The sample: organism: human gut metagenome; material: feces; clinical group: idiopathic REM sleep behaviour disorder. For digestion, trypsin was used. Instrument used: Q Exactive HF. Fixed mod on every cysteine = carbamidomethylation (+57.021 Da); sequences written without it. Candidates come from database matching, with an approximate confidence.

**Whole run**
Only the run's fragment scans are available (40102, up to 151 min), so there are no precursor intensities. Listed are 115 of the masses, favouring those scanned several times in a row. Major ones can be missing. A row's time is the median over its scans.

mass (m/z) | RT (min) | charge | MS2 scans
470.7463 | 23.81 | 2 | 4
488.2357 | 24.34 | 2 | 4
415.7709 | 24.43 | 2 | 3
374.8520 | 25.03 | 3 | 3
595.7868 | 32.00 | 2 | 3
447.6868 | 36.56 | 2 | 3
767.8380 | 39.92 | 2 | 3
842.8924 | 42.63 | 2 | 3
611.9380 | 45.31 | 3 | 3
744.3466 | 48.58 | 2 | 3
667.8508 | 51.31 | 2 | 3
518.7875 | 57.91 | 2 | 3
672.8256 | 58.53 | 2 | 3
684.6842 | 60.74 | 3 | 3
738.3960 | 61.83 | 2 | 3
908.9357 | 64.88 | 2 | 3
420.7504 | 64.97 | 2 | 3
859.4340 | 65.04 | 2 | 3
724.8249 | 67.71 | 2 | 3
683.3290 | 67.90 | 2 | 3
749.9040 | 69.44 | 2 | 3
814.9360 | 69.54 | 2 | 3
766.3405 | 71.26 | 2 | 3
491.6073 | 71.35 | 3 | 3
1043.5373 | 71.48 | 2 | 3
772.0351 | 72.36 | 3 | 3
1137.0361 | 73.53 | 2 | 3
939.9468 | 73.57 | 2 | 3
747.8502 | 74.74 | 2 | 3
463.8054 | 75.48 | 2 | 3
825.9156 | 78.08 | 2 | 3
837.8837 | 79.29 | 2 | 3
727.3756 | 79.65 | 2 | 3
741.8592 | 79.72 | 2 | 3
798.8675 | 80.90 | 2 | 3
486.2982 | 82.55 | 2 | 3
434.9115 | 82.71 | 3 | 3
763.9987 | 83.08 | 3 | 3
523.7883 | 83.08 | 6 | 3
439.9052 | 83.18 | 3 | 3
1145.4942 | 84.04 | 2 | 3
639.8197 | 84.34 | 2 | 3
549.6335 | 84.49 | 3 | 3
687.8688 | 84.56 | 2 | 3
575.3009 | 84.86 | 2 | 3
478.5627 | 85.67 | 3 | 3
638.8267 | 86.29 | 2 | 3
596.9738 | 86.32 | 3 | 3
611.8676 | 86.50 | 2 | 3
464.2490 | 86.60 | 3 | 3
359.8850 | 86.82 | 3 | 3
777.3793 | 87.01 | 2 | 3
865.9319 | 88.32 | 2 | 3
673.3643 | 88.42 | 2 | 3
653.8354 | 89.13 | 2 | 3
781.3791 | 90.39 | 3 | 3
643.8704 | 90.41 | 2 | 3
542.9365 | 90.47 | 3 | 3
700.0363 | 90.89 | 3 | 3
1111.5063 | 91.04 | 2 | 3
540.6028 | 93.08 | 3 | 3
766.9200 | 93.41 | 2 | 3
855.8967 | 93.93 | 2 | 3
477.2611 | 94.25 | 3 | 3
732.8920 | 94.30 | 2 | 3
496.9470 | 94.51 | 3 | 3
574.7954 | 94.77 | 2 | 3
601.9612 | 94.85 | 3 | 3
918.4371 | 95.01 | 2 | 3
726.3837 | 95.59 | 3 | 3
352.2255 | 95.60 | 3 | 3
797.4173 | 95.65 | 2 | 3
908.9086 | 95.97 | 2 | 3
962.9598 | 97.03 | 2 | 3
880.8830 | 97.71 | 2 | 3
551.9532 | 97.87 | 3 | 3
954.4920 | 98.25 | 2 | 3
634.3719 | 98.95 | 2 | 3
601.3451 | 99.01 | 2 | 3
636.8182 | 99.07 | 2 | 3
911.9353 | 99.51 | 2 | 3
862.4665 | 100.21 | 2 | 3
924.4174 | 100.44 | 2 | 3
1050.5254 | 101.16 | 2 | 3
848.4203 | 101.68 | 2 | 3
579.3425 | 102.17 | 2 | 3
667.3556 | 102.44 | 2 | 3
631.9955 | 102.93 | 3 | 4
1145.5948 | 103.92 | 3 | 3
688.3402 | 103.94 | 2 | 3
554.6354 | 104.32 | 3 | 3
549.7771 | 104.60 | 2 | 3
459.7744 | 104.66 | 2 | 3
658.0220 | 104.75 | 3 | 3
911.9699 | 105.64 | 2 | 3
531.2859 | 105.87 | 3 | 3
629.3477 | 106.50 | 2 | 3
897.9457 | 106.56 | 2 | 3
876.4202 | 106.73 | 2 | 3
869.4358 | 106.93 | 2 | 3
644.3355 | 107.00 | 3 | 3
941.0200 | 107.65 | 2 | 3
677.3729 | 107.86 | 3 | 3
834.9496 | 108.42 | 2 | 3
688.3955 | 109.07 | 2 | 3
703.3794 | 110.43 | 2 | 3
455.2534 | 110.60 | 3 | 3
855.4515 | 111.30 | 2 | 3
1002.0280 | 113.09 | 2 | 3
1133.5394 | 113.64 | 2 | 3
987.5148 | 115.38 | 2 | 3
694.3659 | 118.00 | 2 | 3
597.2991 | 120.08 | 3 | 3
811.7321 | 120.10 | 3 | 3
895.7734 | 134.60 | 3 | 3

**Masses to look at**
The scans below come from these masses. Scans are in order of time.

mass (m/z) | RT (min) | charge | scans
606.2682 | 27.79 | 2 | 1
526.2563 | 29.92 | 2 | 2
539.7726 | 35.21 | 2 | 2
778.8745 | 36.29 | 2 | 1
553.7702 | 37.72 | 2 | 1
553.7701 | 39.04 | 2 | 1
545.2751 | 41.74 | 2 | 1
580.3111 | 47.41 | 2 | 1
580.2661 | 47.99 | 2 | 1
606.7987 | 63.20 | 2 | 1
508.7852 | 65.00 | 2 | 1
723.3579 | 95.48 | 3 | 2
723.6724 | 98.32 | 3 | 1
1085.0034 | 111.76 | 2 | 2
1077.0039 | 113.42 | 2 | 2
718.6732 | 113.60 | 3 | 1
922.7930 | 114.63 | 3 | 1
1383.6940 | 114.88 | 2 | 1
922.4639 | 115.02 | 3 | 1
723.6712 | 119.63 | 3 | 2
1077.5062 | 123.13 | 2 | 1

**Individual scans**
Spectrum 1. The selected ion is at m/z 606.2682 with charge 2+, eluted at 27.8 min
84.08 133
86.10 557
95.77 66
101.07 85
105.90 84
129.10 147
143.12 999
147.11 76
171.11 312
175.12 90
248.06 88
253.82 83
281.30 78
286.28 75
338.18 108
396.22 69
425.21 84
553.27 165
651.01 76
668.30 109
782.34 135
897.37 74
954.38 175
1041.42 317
Plausible peptides:
  GLSGDNDQSYR: 99%
Assignments:
- 143.12: a2
- 86.10: imm L/I
- 1041.42: y9
- 171.11: b2
- 954.38: y8
- 553.27: y4
- 782.34: y6
- 668.30: y5
- 338.18: y2
- 175.12: y1
- 101.07: imm Q
- 425.21: y3
- 897.37: y7

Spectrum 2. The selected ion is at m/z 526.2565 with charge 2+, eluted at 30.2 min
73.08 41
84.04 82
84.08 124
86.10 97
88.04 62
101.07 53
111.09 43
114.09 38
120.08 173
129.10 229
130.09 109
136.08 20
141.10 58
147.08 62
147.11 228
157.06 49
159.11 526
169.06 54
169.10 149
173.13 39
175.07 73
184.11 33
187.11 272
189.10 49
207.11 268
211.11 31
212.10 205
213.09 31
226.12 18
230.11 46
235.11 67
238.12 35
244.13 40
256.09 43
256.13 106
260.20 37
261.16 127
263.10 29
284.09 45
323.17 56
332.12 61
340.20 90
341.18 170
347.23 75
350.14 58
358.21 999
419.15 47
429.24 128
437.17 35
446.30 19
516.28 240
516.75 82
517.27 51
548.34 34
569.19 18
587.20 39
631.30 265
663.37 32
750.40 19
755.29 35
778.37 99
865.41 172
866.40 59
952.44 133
Plausible peptides:
  VSSFDSAPNK: 99%
Assignments:
- 358.21: y3
- 159.11: a2
- 187.11: b2
- 207.11: internal SF-CO
- 631.30: y6
- 516.28: y5
- 129.10: y1-H2O
- 147.11: y1
- 212.10: internal PN
- 120.08: imm F
- 865.41: y8
- 341.18: y3-NH3
- 169.10: b2-H2O
- 952.44: y9
- 429.24: y4
- 261.16: y2
- 84.08: imm K-NH3
- 130.09: y1-NH3
- 256.13: b3-H2O
- 778.37: y7
- 340.20: y3-H2O
- 175.07: internal SS
- 235.11: internal SF
- 147.08: internal SS-CO
- 88.04: imm D
- 332.12: internal SFD-H2O
- 350.14: internal SFD
- 157.06: internal SS-H2O
- 244.13: y2-NH3
- 437.17: internal SSFD
- 184.11: internal PN-CO
- 263.10: internal FD

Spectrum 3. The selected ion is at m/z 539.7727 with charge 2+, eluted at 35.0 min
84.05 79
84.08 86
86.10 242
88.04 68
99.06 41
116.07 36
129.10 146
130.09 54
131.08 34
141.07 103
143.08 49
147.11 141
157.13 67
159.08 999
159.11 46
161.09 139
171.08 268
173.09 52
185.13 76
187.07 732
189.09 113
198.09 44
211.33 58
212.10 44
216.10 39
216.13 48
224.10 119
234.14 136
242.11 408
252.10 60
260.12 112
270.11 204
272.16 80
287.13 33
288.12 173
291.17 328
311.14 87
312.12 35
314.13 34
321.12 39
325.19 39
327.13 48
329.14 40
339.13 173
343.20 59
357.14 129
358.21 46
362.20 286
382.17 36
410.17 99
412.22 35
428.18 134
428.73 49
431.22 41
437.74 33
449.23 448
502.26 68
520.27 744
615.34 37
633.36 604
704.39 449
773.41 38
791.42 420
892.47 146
Plausible peptides:
  DATSAIASAGSK: 99%
Assignments:
- 159.08: a2
- 520.27: y6
- 187.07: b2
- 633.36: y7
- 704.39: y8
- 449.23: y5
- 791.42: y9
- 291.17: y3
- 362.20: y4
- 171.08: internal TS-H2O
- 86.10: imm L/I
- 270.11: b3-H2O
- 288.12: b3
- 892.47: y10
- 129.10: y1-H2O
- 147.11: y1
- 161.09: internal TS-CO
- 234.14: y2
- 428.18: b5-H2O
- 357.14: b4-H2O
- 189.09: internal TS
- 260.12: a3
- 84.08: imm K-NH3
- 272.16: internal SAI
- 185.13: internal AI
- 88.04: a1
- 502.26: y6-H2O
- 157.13: internal AI-CO
- 343.20: internal SAIA
- 130.09: y1-NH3
- 173.09: internal AT
- 216.13: y2-H2O
- 198.09: internal SAG-H2O
- 431.22: y5-H2O
- 216.10: internal SAG
- 773.41: y9-H2O
- 615.34: y7-H2O
- 437.74: y10-H2O++
- 287.13: internal ASAG

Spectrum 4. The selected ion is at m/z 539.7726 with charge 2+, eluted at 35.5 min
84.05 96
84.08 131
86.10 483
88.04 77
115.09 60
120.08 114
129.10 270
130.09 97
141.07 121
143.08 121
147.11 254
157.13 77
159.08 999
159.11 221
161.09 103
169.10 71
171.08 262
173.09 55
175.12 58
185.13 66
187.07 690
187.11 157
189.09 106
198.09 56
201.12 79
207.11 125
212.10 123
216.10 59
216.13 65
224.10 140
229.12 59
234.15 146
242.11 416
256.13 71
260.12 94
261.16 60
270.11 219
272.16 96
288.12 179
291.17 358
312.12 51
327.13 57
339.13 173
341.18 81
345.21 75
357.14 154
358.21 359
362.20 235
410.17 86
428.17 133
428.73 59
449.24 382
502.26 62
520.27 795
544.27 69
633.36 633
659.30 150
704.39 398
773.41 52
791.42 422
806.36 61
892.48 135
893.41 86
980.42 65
The same precursor as scan 3. The peaks in common include scan 3's y3, y4, y5, y6, y7, y8, y9 and y10.
Plausible peptides:
  DATSAIASAGSK: 99%
Assignments:
- 159.08: a2
- 520.27: y6
- 187.07: b2
- 633.36: y7
- 86.10: imm L/I
- 791.42: y9
- 704.39: y8
- 449.24: y5
- 291.17: y3
- 129.10: y1-H2O
- 171.08: internal TS-H2O
- 147.11: y1
- 362.20: y4
- 270.11: b3-H2O
- 288.12: b3
- 357.14: b4-H2O
- 234.15: y2
- 892.48: y10
- 428.17: b5-H2O
- 84.08: imm K-NH3
- 189.09: internal TS
- 161.09: internal TS-CO
- 130.09: y1-NH3
- 272.16: internal SAI
- 260.12: a3
- 157.13: internal AI-CO
- 88.04: a1
- 185.13: internal AI
- 216.13: y2-H2O
- 502.26: y6-H2O
- 216.10: internal SAG
- 198.09: internal SAG-H2O
- 173.09: internal AT
- 773.41: y9-H2O

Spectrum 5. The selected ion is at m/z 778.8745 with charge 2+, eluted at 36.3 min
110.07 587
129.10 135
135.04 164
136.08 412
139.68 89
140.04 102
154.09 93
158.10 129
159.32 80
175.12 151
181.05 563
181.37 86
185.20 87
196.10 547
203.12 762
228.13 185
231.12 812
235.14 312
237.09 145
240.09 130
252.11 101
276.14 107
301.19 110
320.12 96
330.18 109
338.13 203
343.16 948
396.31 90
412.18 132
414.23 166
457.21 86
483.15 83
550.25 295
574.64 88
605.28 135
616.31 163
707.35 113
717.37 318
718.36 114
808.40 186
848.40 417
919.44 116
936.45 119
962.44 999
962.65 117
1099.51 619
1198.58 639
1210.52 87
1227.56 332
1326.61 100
Plausible peptides: unassigned

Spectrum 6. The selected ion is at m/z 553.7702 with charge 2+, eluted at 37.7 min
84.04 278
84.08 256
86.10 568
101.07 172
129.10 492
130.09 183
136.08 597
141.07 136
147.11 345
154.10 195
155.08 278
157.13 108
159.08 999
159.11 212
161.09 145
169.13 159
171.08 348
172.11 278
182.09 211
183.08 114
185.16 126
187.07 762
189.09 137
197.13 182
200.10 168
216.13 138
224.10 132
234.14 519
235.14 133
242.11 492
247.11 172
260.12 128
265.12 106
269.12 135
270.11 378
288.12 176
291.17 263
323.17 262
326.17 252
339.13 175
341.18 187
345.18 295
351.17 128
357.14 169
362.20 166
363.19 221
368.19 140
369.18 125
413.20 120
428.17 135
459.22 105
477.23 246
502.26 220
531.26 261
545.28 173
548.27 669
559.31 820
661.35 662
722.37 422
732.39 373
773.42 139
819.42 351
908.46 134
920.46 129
Relative to scan 3, this peptide measures about 28.00 Da heavier. Shared peaks include that scan's b2, b3, y1, y2, y3 and y4. Shifted by that mass: that scan's y5 to 477.23, y6 to 548.27, y7 to 661.35, y8 to 732.39, y9 to 819.42.
Plausible peptides:
  DATSAIAS[+27.9949]AGSK: 90%
Assignments:
- 159.08: a2
- 187.07: b2
- 548.27: y6
- 661.35: y7
- 86.10: imm L/I
- 234.14: y2
- 129.10: y1-H2O
- 270.11: b3-H2O
- 732.39: y8
- 819.42: y9
- 171.08: internal TS-H2O
- 147.11: y1
- 345.18: y4-NH3
- 291.17: y3
- 84.08: imm K-NH3
- 477.23: y5
- 130.09: y1-NH3
- 288.12: b3
- 357.14: b4-H2O
- 362.20: y4
- 161.09: internal TS-CO
- 216.13: y2-H2O
- 189.09: internal TS
- 428.17: b5-H2O
- 920.46: y10
- 260.12: a3
- 459.22: y5-H2O

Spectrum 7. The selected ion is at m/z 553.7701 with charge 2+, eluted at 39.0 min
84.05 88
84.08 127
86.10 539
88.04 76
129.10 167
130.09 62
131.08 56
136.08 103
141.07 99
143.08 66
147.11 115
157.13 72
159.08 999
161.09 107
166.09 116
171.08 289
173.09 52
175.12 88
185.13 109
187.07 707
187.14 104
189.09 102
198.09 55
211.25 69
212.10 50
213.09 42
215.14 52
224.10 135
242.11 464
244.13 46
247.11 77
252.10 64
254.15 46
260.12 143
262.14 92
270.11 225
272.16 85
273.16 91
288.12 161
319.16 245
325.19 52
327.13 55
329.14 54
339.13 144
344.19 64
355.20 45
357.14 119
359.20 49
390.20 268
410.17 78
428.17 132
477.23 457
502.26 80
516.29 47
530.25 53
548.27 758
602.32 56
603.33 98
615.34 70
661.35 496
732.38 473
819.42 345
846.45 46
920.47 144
The same precursor as scan 6. A modification may sit on another residue here, which would move the fragments between the two sites. The peaks in common include scan 6's b3, y1, y5, y6, y7, y8, y9 and y10.
Plausible peptides:
  DATSAIASAGS[+27.9949]K: 90%
Assignments:
- 159.08: a2
- 548.27: y6
- 187.07: b2
- 86.10: imm L/I
- 661.35: y7
- 732.38: y8
- 477.23: y5
- 819.42: y9
- 171.08: internal TS-H2O
- 390.20: y4
- 319.16: y3
- 270.11: b3-H2O
- 129.10: y1-H2O
- 288.12: b3
- 920.47: y10
- 260.12: a3
- 428.17: b5-H2O
- 84.08: imm K-NH3
- 357.14: b4-H2O
- 147.11: y1
- 185.13: internal AI
- 161.09: internal TS-CO
- 189.09: internal TS
- 262.14: y2
- 272.16: internal SAI
- 88.04: a1
- 157.13: internal AI-CO
- 130.09: y1-NH3
- 530.25: y6-H2O
- 173.09: internal AT
- 254.15: internal SAI-H2O
- 244.13: y2-H2O

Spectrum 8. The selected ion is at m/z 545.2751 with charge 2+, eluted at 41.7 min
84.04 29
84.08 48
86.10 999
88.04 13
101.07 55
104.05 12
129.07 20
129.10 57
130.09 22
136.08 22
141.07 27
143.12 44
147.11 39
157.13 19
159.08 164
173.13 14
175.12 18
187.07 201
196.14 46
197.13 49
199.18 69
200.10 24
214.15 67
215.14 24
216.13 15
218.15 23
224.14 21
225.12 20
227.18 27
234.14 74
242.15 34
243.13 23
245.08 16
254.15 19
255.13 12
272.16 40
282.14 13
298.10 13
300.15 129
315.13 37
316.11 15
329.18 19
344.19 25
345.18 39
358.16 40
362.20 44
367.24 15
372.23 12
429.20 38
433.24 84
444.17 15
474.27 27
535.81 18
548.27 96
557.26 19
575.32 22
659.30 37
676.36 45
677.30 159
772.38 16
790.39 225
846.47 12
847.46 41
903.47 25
Plausible peptides:
  DAILEDAQSK: 99%
Assignments:
- 86.10: imm L/I
- 790.39: y7
- 187.07: b2
- 159.08: a2
- 300.15: b3
- 548.27: y5
- 433.24: y4
- 234.14: y2
- 199.18: internal IL-CO
- 129.10: y1-H2O
- 101.07: imm Q
- 84.08: imm K-NH3
- 362.20: y3
- 272.16: a3
- 358.16: internal LED
- 345.18: y3-NH3
- 147.11: y1
- 429.20: internal LEDA
- 315.13: internal DAQ
- 659.30: y6-H2O
- 84.04: imm E-H2O
- 227.18: internal IL
- 344.19: y3-H2O
- 903.47: y8
- 215.14: internal LE-CO
- 200.10: internal AQ
- 243.13: internal LE
- 130.09: y1-NH3
- 225.12: internal LE-H2O
- 772.38: y7-H2O
- 245.08: internal ED
- 216.13: y2-H2O
- 316.11: internal EDA
- 444.17: internal EDAQ
- 298.10: internal EDA-H2O
- 88.04: a1
- 282.14: b3-H2O

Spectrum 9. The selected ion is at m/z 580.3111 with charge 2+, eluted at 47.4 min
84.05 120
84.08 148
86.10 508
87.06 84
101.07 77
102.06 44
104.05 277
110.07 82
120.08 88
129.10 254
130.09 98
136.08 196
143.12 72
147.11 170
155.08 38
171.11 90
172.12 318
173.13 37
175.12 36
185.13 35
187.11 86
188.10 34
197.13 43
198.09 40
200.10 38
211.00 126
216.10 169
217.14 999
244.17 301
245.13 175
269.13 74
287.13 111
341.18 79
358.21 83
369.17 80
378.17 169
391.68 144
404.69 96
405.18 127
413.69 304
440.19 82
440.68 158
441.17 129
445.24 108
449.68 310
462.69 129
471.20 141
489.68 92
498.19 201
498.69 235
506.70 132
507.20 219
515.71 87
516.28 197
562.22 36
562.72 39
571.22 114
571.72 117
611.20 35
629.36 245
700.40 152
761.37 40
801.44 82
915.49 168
Plausible peptides:
  MINTAIASNPK: 99%
Assignments:
- 217.14: a2
- 86.10: imm L/I
- 244.17: y2
- 104.05: imm M
- 129.10: y1-H2O
- 629.36: y6
- 516.28: y5
- 245.13: b2
- 147.11: y1
- 915.49: y9
- 700.40: y7
- 84.08: imm K-NH3
- 287.13: internal NTA
- 445.24: y4
- 130.09: y1-NH3
- 87.06: imm N
- 358.21: y3
- 341.18: y3-NH3
- 269.13: internal NTA-H2O

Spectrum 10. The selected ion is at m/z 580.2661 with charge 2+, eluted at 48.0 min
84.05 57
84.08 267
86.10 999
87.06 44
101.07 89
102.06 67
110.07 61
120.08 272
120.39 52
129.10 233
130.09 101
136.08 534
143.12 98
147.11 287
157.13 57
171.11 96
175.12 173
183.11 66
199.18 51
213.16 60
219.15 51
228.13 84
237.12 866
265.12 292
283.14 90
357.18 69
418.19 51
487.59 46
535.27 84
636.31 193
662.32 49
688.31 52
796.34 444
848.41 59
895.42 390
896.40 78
Plausible peptides:
  TYVCTSCLR: 99%
Assignments:
- 86.10: imm L/I
- 237.12: a2
- 136.08: imm Y
- 796.34: y6
- 895.42: y7
- 265.12: b2
- 636.31: y5
- 175.12: y1
- 535.27: y4

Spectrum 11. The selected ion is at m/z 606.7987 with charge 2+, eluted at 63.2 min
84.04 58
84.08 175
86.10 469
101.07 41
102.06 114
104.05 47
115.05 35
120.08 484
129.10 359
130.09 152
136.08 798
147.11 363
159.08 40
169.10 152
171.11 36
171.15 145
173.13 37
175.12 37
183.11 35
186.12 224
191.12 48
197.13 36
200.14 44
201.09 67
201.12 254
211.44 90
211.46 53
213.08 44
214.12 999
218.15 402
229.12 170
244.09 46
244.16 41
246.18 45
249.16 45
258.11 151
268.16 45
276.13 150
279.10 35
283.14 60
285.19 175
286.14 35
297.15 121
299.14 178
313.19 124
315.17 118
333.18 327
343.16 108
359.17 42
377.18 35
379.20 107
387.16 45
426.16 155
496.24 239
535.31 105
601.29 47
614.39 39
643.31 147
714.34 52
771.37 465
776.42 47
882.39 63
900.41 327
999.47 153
Plausible peptides:
  GGVVEGAFYDAK: 99%
Assignments:
- 214.12: b3
- 136.08: imm Y
- 120.08: imm F
- 771.37: y7
- 218.15: y2
- 147.11: y1
- 129.10: y1-H2O
- 900.41: y8
- 333.18: y3
- 201.12: y2-NH3
- 496.24: y4
- 186.12: a3
- 84.08: imm K-NH3
- 285.19: a4
- 229.12: internal VE
- 426.16: internal FYD
- 999.47: y9
- 130.09: y1-NH3
- 258.11: internal EGA
- 276.13: internal GAF
- 643.31: y5
- 313.19: b4
- 315.17: y3-H2O
- 102.06: imm E
- 882.39: y8-H2O
- 84.04: imm E-H2O
- 714.34: y6
- 200.14: y2-H2O
- 377.18: y7-H2O++
- 115.05: b2
- 279.10: internal YD
- 286.14: internal VEG

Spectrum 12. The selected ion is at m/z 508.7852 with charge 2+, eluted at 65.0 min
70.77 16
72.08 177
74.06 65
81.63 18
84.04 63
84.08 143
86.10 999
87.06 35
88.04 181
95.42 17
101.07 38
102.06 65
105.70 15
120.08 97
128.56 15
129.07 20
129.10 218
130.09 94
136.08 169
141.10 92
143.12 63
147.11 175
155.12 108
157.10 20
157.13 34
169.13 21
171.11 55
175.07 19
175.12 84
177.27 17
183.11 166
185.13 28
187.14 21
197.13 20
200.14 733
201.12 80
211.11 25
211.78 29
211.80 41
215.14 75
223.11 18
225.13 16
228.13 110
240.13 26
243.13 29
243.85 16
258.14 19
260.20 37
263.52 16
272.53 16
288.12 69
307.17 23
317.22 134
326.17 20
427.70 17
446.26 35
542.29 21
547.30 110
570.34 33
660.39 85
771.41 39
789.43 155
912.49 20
Plausible peptides:
  NIELTEGLK: 99%
Assignments:
- 86.10: imm L/I
- 200.14: a2
- 129.10: y1-H2O
- 147.11: y1
- 789.43: y7
- 84.08: imm K-NH3
- 317.22: y3
- 547.30: y5
- 228.13: b2
- 130.09: y1-NH3
- 660.39: y6
- 215.14: internal LT
- 288.12: internal TEG
- 102.06: imm E
- 74.06: imm T
- 84.04: imm E-H2O
- 143.12: internal GL-CO
- 171.11: internal GL
- 260.20: y2
- 446.26: y4
- 87.06: a1
- 243.13: internal IE
- 211.11: b2-NH3
- 187.14: internal LT-CO
- 197.13: internal LT-H2O

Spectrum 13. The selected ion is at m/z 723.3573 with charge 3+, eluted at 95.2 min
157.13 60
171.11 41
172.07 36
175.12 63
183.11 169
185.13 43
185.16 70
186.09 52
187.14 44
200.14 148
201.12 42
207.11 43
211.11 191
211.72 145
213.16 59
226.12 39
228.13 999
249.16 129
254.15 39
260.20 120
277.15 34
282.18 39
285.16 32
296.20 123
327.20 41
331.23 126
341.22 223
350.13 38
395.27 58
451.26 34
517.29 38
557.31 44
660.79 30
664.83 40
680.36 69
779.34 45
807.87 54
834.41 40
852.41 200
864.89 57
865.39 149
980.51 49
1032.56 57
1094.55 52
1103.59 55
Plausible peptides:
  LNLVNGGGDAYNKGDYADALK: 99%
Assignments:
- 228.13: b2
- 341.22: b3
- 852.41: y8
- 211.11: b2-NH3
- 200.14: a2
- 331.23: y3
- 260.20: y2
- 185.16: internal LV-CO
- 680.36: y6
- 157.13: internal AL-CO
- 213.16: internal LV
- 864.89: y17++
- 807.87: y16++
- 1094.55: y10
- 980.51: y9
- 185.13: internal AL
- 327.20: internal NLV
- 664.83: y12++
- 350.13: internal DAY
- 517.29: y5
- 172.07: internal NG

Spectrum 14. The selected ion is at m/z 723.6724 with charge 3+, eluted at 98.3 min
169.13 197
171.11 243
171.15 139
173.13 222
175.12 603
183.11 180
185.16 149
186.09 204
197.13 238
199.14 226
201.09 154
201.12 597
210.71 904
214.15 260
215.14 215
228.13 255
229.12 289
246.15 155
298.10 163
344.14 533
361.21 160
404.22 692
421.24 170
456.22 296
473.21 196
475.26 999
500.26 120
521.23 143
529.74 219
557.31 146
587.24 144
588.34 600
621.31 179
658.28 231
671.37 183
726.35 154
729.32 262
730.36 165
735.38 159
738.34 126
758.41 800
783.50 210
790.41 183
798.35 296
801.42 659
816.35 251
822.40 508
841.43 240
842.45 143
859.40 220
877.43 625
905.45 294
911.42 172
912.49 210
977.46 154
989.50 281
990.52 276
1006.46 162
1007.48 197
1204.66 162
Plausible peptides:
  M[+15.9949]PDLNAASLESAMSM[+15.9949]IAGTAR: 99%
Assignments:
- 475.26: y5
- 758.41: y8-CH4SO
- 404.22: y4
- 175.12: y1
- 588.34: y6
- 822.40: y8
- 798.35: b8-H2O
- 905.45: y18++
- 729.32: b7
- 816.35: b8
- 658.28: b6
- 1007.48: y10-NH3
- 473.21: b4
- 911.42: b9-H2O
- 735.38: y7
- 246.15: y2
- 587.24: b5

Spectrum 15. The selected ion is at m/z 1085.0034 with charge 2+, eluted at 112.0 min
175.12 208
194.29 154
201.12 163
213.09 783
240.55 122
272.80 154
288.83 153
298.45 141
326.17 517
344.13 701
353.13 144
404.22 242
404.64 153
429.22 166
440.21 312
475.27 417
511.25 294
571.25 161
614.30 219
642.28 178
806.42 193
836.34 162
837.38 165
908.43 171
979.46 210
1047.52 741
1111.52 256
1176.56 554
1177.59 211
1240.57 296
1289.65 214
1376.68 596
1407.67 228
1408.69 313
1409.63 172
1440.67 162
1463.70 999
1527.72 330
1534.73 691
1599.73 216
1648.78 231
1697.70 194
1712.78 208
Same neutral mass as scan 14, in a different charge state, but 14 min later. A modification may sit on another residue here, which would move the fragments between the two sites. Recurring here: scan 14's y1, y4 and y5.
Plausible peptides:
  MPDLNAASLESAM[+15.9949]SM[+15.9949]IAGTAR: 65%
  M[+15.9949]PDLNAASLESAM[+15.9949]SMIAGTAR: 20%
Positional isomers that this scan does not fully resolve.
Assignments under the best match:
- 344.13: b3
- 326.17: internal PDL
- 475.27: y5
- 1527.72: y15
- 440.21: internal PDLN
- 511.25: internal PDLNA
- 1111.52: b11-H2O
- 404.22: y4
- 1648.78: y17-CH4SO
- 614.30: a6
- 175.12: y1
- 1712.78: y17
- 642.28: b6
- 571.25: b5

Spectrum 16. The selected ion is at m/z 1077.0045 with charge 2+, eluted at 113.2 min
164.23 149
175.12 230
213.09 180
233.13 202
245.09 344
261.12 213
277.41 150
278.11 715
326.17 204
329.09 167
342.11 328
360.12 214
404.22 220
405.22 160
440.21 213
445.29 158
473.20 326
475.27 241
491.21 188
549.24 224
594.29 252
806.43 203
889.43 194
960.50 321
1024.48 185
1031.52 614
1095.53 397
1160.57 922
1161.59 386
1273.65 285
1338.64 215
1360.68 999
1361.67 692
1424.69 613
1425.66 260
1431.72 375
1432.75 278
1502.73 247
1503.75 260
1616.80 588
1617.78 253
Against scan 14, this peptide measures about 16.00 Da lighter. Recurring here: scan 14's b4, y1, y4 and y5.
Plausible peptides:
  M[+15.9949]PDLNAASLESAMSMIAGTAR: 55%
  MP[+15.9949]DLNAASLESAMSMIAGTAR: 35%
Positional isomers that this scan does not fully resolve.
Assignments under the best match:
- 1424.69: y14
- 1095.53: y11
- 245.09: b2
- 342.11: b3-H2O
- 473.20: b4
- 594.29: b6-CH4SO
- 475.27: y5
- 175.12: y1
- 404.22: y4
- 360.12: b3
- 440.21: internal PDLN
- 326.17: internal PDL
- 806.43: y8

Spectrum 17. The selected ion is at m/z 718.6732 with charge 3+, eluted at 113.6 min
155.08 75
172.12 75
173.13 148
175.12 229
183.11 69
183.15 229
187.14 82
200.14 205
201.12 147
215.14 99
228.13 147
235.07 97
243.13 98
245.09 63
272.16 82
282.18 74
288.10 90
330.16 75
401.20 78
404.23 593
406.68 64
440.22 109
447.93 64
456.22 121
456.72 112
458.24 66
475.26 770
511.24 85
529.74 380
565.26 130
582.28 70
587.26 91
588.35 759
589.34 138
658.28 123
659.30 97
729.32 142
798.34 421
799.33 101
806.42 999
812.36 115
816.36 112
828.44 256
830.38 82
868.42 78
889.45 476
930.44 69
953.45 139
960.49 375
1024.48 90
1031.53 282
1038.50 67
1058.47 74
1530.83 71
Plausible peptides:
  M[+15.9949]PDLNAASLESAMSMIAGTAR isolated at M+1: 60%
  MP[+15.9949]DLNAASLESAMSMIAGTAR isolated at M+1: 35%
Positional isomers that this scan does not fully resolve.
Assignments under the best match:
- 806.42: y8
- 475.26: y5
- 588.35: y6
- 404.23: y4
- 798.34: b8-H2O
- 175.12: y1
- 200.14: internal LN-CO
- 173.13: internal SL-CO
- 201.12: internal SL
- 228.13: internal LN
- 729.32: b7
- 658.28: b6
- 816.36: b8
- 799.33: b8-NH3
- 215.14: internal LE-CO
- 243.13: internal LE
- 587.26: b5
- 272.16: internal ASL
- 401.20: internal ASLE
- 330.16: internal SLE
- 1058.47: b10
- 183.11: internal SL-H2O
- 458.24: y5-NH3
- 245.09: b2

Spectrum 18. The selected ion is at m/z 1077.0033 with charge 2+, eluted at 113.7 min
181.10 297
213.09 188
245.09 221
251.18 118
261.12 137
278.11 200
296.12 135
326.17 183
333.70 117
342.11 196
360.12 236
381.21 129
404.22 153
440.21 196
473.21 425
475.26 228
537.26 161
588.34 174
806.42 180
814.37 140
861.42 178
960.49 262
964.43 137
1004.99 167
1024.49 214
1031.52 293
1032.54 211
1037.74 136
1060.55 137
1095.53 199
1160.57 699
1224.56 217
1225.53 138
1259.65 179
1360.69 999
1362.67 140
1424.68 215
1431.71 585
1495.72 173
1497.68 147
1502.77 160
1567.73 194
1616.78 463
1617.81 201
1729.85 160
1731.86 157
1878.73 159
Relative to scan 14, this peptide measures about 16.00 Da lighter. The peaks in common include scan 14's b4, y4, y5 and y6.
Plausible peptides:
  M[+15.9949]PDLNAASLESAMSMIAGTAR: 60%
  MP[+15.9949]DLNAASLESAMSMIAGTAR: 40%
Positional isomers that this scan does not fully resolve.
Assignments under the best match:
- 473.21: b4
- 181.10: b2-CH4SO
- 360.12: b3
- 475.26: y5
- 245.09: b2
- 1224.56: y12
- 1424.68: y14
- 1095.53: y11
- 342.11: b3-H2O
- 440.21: internal PDLN
- 326.17: internal PDL
- 806.42: y8
- 588.34: y6
- 1495.72: y15
- 404.22: y4
- 296.12: b3-CH4SO

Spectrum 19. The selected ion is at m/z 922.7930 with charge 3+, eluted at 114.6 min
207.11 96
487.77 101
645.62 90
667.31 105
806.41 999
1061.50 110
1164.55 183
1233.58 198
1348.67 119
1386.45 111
Plausible peptides:
  VTGFENITDAANIALAGDSVPVGQYSR isolated at M+1: 20%
  VTGFENITDAAN[+0.9840]IALAGDSVPVGQYSR: 20%
  VTGFEN[+0.9840]ITDAANIALAGDSVPVGQYSR: 20%
The extra dalton could be deamidation or an isotope peak.
Assignments under the best match:
- 806.41: y7
- 1233.58: b12
- 1164.55: y11
- 1348.67: y13

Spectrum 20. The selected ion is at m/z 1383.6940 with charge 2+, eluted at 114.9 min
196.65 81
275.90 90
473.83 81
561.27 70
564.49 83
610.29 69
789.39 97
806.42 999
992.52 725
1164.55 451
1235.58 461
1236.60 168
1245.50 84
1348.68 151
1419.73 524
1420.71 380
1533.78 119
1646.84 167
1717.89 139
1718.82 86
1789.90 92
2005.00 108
Plausible peptides:
  VTGFENITDAANIALAGDSVPVGQYSR isolated at M+1: 90%
Assignments:
- 806.42: y7
- 992.52: y9
- 1419.73: y14
- 1235.58: y12
- 1164.55: y11
- 1646.84: y16
- 1348.68: y13
- 1717.89: y17
- 2005.00: y20
- 789.39: y7-NH3
- 610.29: y5

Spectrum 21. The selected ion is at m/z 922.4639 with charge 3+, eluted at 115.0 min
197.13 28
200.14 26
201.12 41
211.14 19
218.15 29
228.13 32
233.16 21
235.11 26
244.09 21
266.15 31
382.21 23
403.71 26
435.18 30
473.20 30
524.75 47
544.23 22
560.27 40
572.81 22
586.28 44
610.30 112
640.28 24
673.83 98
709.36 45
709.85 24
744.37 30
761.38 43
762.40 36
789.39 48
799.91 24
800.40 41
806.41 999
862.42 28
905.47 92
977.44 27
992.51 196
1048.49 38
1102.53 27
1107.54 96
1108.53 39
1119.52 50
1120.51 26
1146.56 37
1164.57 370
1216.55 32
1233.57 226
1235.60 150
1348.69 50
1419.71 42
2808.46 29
Plausible peptides:
  VTGFENITDAANIALAGDSVPVGQYSR: 99%
Assignments:
- 806.41: y7
- 1164.57: y11
- 1233.57: b12
- 992.51: y9
- 1235.60: y12
- 610.30: y5
- 1107.54: y10
- 905.47: y8
- 1348.69: y13
- 1119.52: b11
- 789.39: y7-NH3
- 709.36: y6
- 761.38: b7
- 1419.71: y14
- 201.12: b2
- 1048.49: b10
- 1146.56: y11-H2O
- 1216.55: b12-NH3
- 228.13: internal NI
- 435.18: internal TGFE
- 744.37: b7-NH3
- 862.42: b8
- 197.13: internal VP
- 977.44: b9
- 200.14: internal NI-CO
- 403.71: y7++
- 382.21: internal PVGQ

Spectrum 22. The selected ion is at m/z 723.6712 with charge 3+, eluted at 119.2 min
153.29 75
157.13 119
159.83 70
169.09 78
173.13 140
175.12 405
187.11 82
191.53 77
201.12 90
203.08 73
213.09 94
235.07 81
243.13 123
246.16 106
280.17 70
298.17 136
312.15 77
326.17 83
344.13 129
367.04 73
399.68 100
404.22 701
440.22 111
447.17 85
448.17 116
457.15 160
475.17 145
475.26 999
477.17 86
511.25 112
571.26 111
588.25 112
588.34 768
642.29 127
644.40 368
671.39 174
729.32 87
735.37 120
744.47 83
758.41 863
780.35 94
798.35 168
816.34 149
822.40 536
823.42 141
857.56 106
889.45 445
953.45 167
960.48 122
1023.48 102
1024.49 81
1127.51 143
The same precursor as scan 14, but 21 min later. Recurring here: that scan's b7, b8, y1, y2, y4, y5, y6 and y8.
Plausible peptides:
  M[+15.9949]PDLNAASLESAMSM[+15.9949]IAGTAR: 75%
  MPDLNAASLESAM[+15.9949]SM[+15.9949]IAGTAR: 20%
Positional isomers that this scan does not fully resolve.
Assignments under the best match:
- 475.26: y5
- 758.41: y8-CH4SO
- 588.34: y6
- 404.22: y4
- 822.40: y8
- 889.45: y9-CH4SO
- 175.12: y1
- 671.39: y7-CH4SO
- 798.35: b8-H2O
- 953.45: y9
- 816.34: b8
- 1127.51: b11-H2O
- 173.13: internal SL-CO
- 243.13: internal LE
- 960.48: y10-CH4SO
- 511.25: internal PDLNA
- 440.22: internal PDLN
- 246.16: y2
- 213.09: internal PD
- 201.12: internal SL
- 729.32: b7
- 326.17: internal PDL
- 235.07: internal SM[+15.9949]
- 1024.49: y10

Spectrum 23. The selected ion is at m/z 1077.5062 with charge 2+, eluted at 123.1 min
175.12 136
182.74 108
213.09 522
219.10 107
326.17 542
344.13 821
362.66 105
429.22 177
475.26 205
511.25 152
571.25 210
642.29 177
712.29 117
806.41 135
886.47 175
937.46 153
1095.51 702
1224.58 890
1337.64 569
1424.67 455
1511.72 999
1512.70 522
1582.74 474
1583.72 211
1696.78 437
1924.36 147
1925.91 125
Plausible peptides:
  MPDLNAASLESAM[+15.9949]SMIAGTAR isolated at M+1: 50%
  M[+15.9949]PDLNAASLESAMSMIAGTAR isolated at M+1: 25%
  MP[+15.9949]DLNAASLESAMSMIAGTAR isolated at M+1: 15%
Positional isomers that this scan does not fully resolve.
Assignments under the best match:
- 1511.72: y15
- 344.13: b3
- 326.17: internal PDL
- 1582.74: y16
- 1696.78: y17
- 571.25: b5
- 475.26: y5
- 642.29: b6
- 511.25: internal PDLNA
- 175.12: y1
- 806.41: y8

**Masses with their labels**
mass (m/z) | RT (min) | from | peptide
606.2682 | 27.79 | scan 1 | GLSGDNDQSYR
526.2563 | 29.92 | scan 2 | VSSFDSAPNK
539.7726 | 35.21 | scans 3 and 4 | DATSAIASAGSK
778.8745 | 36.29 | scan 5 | no label
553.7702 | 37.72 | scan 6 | DATSAIAS[+27.9949]AGSK
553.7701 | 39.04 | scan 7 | DATSAIASAGS[+27.9949]K
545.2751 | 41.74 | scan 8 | DAILEDAQSK
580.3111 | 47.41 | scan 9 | MINTAIASNPK
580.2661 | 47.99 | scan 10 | TYVCTSCLR
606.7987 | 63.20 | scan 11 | GGVVEGAFYDAK
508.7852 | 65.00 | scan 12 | NIELTEGLK
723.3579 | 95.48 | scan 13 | LNLVNGGGDAYNKGDYADALK
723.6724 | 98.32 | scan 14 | M[+15.9949]PDLNAASLESAMSM[+15.9949]IAGTAR
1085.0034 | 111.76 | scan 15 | MPDLNAASLESAM[+15.9949]SM[+15.9949]IAGTAR (site uncertain)
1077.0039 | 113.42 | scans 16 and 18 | M[+15.9949]PDLNAASLESAMSMIAGTAR (site uncertain)
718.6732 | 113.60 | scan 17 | M[+15.9949]PDLNAASLESAMSMIAGTAR isolated at M+1 (site uncertain)
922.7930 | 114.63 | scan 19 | VTGFENITDAANIALAGDSVPVGQYSR isolated at M+1 (only a guess)
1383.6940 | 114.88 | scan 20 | VTGFENITDAANIALAGDSVPVGQYSR isolated at M+1
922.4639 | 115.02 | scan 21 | VTGFENITDAANIALAGDSVPVGQYSR
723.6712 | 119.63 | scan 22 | M[+15.9949]PDLNAASLESAMSM[+15.9949]IAGTAR (site uncertain)
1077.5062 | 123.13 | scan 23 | MPDLNAASLESAM[+15.9949]SMIAGTAR isolated at M+1 (site uncertain)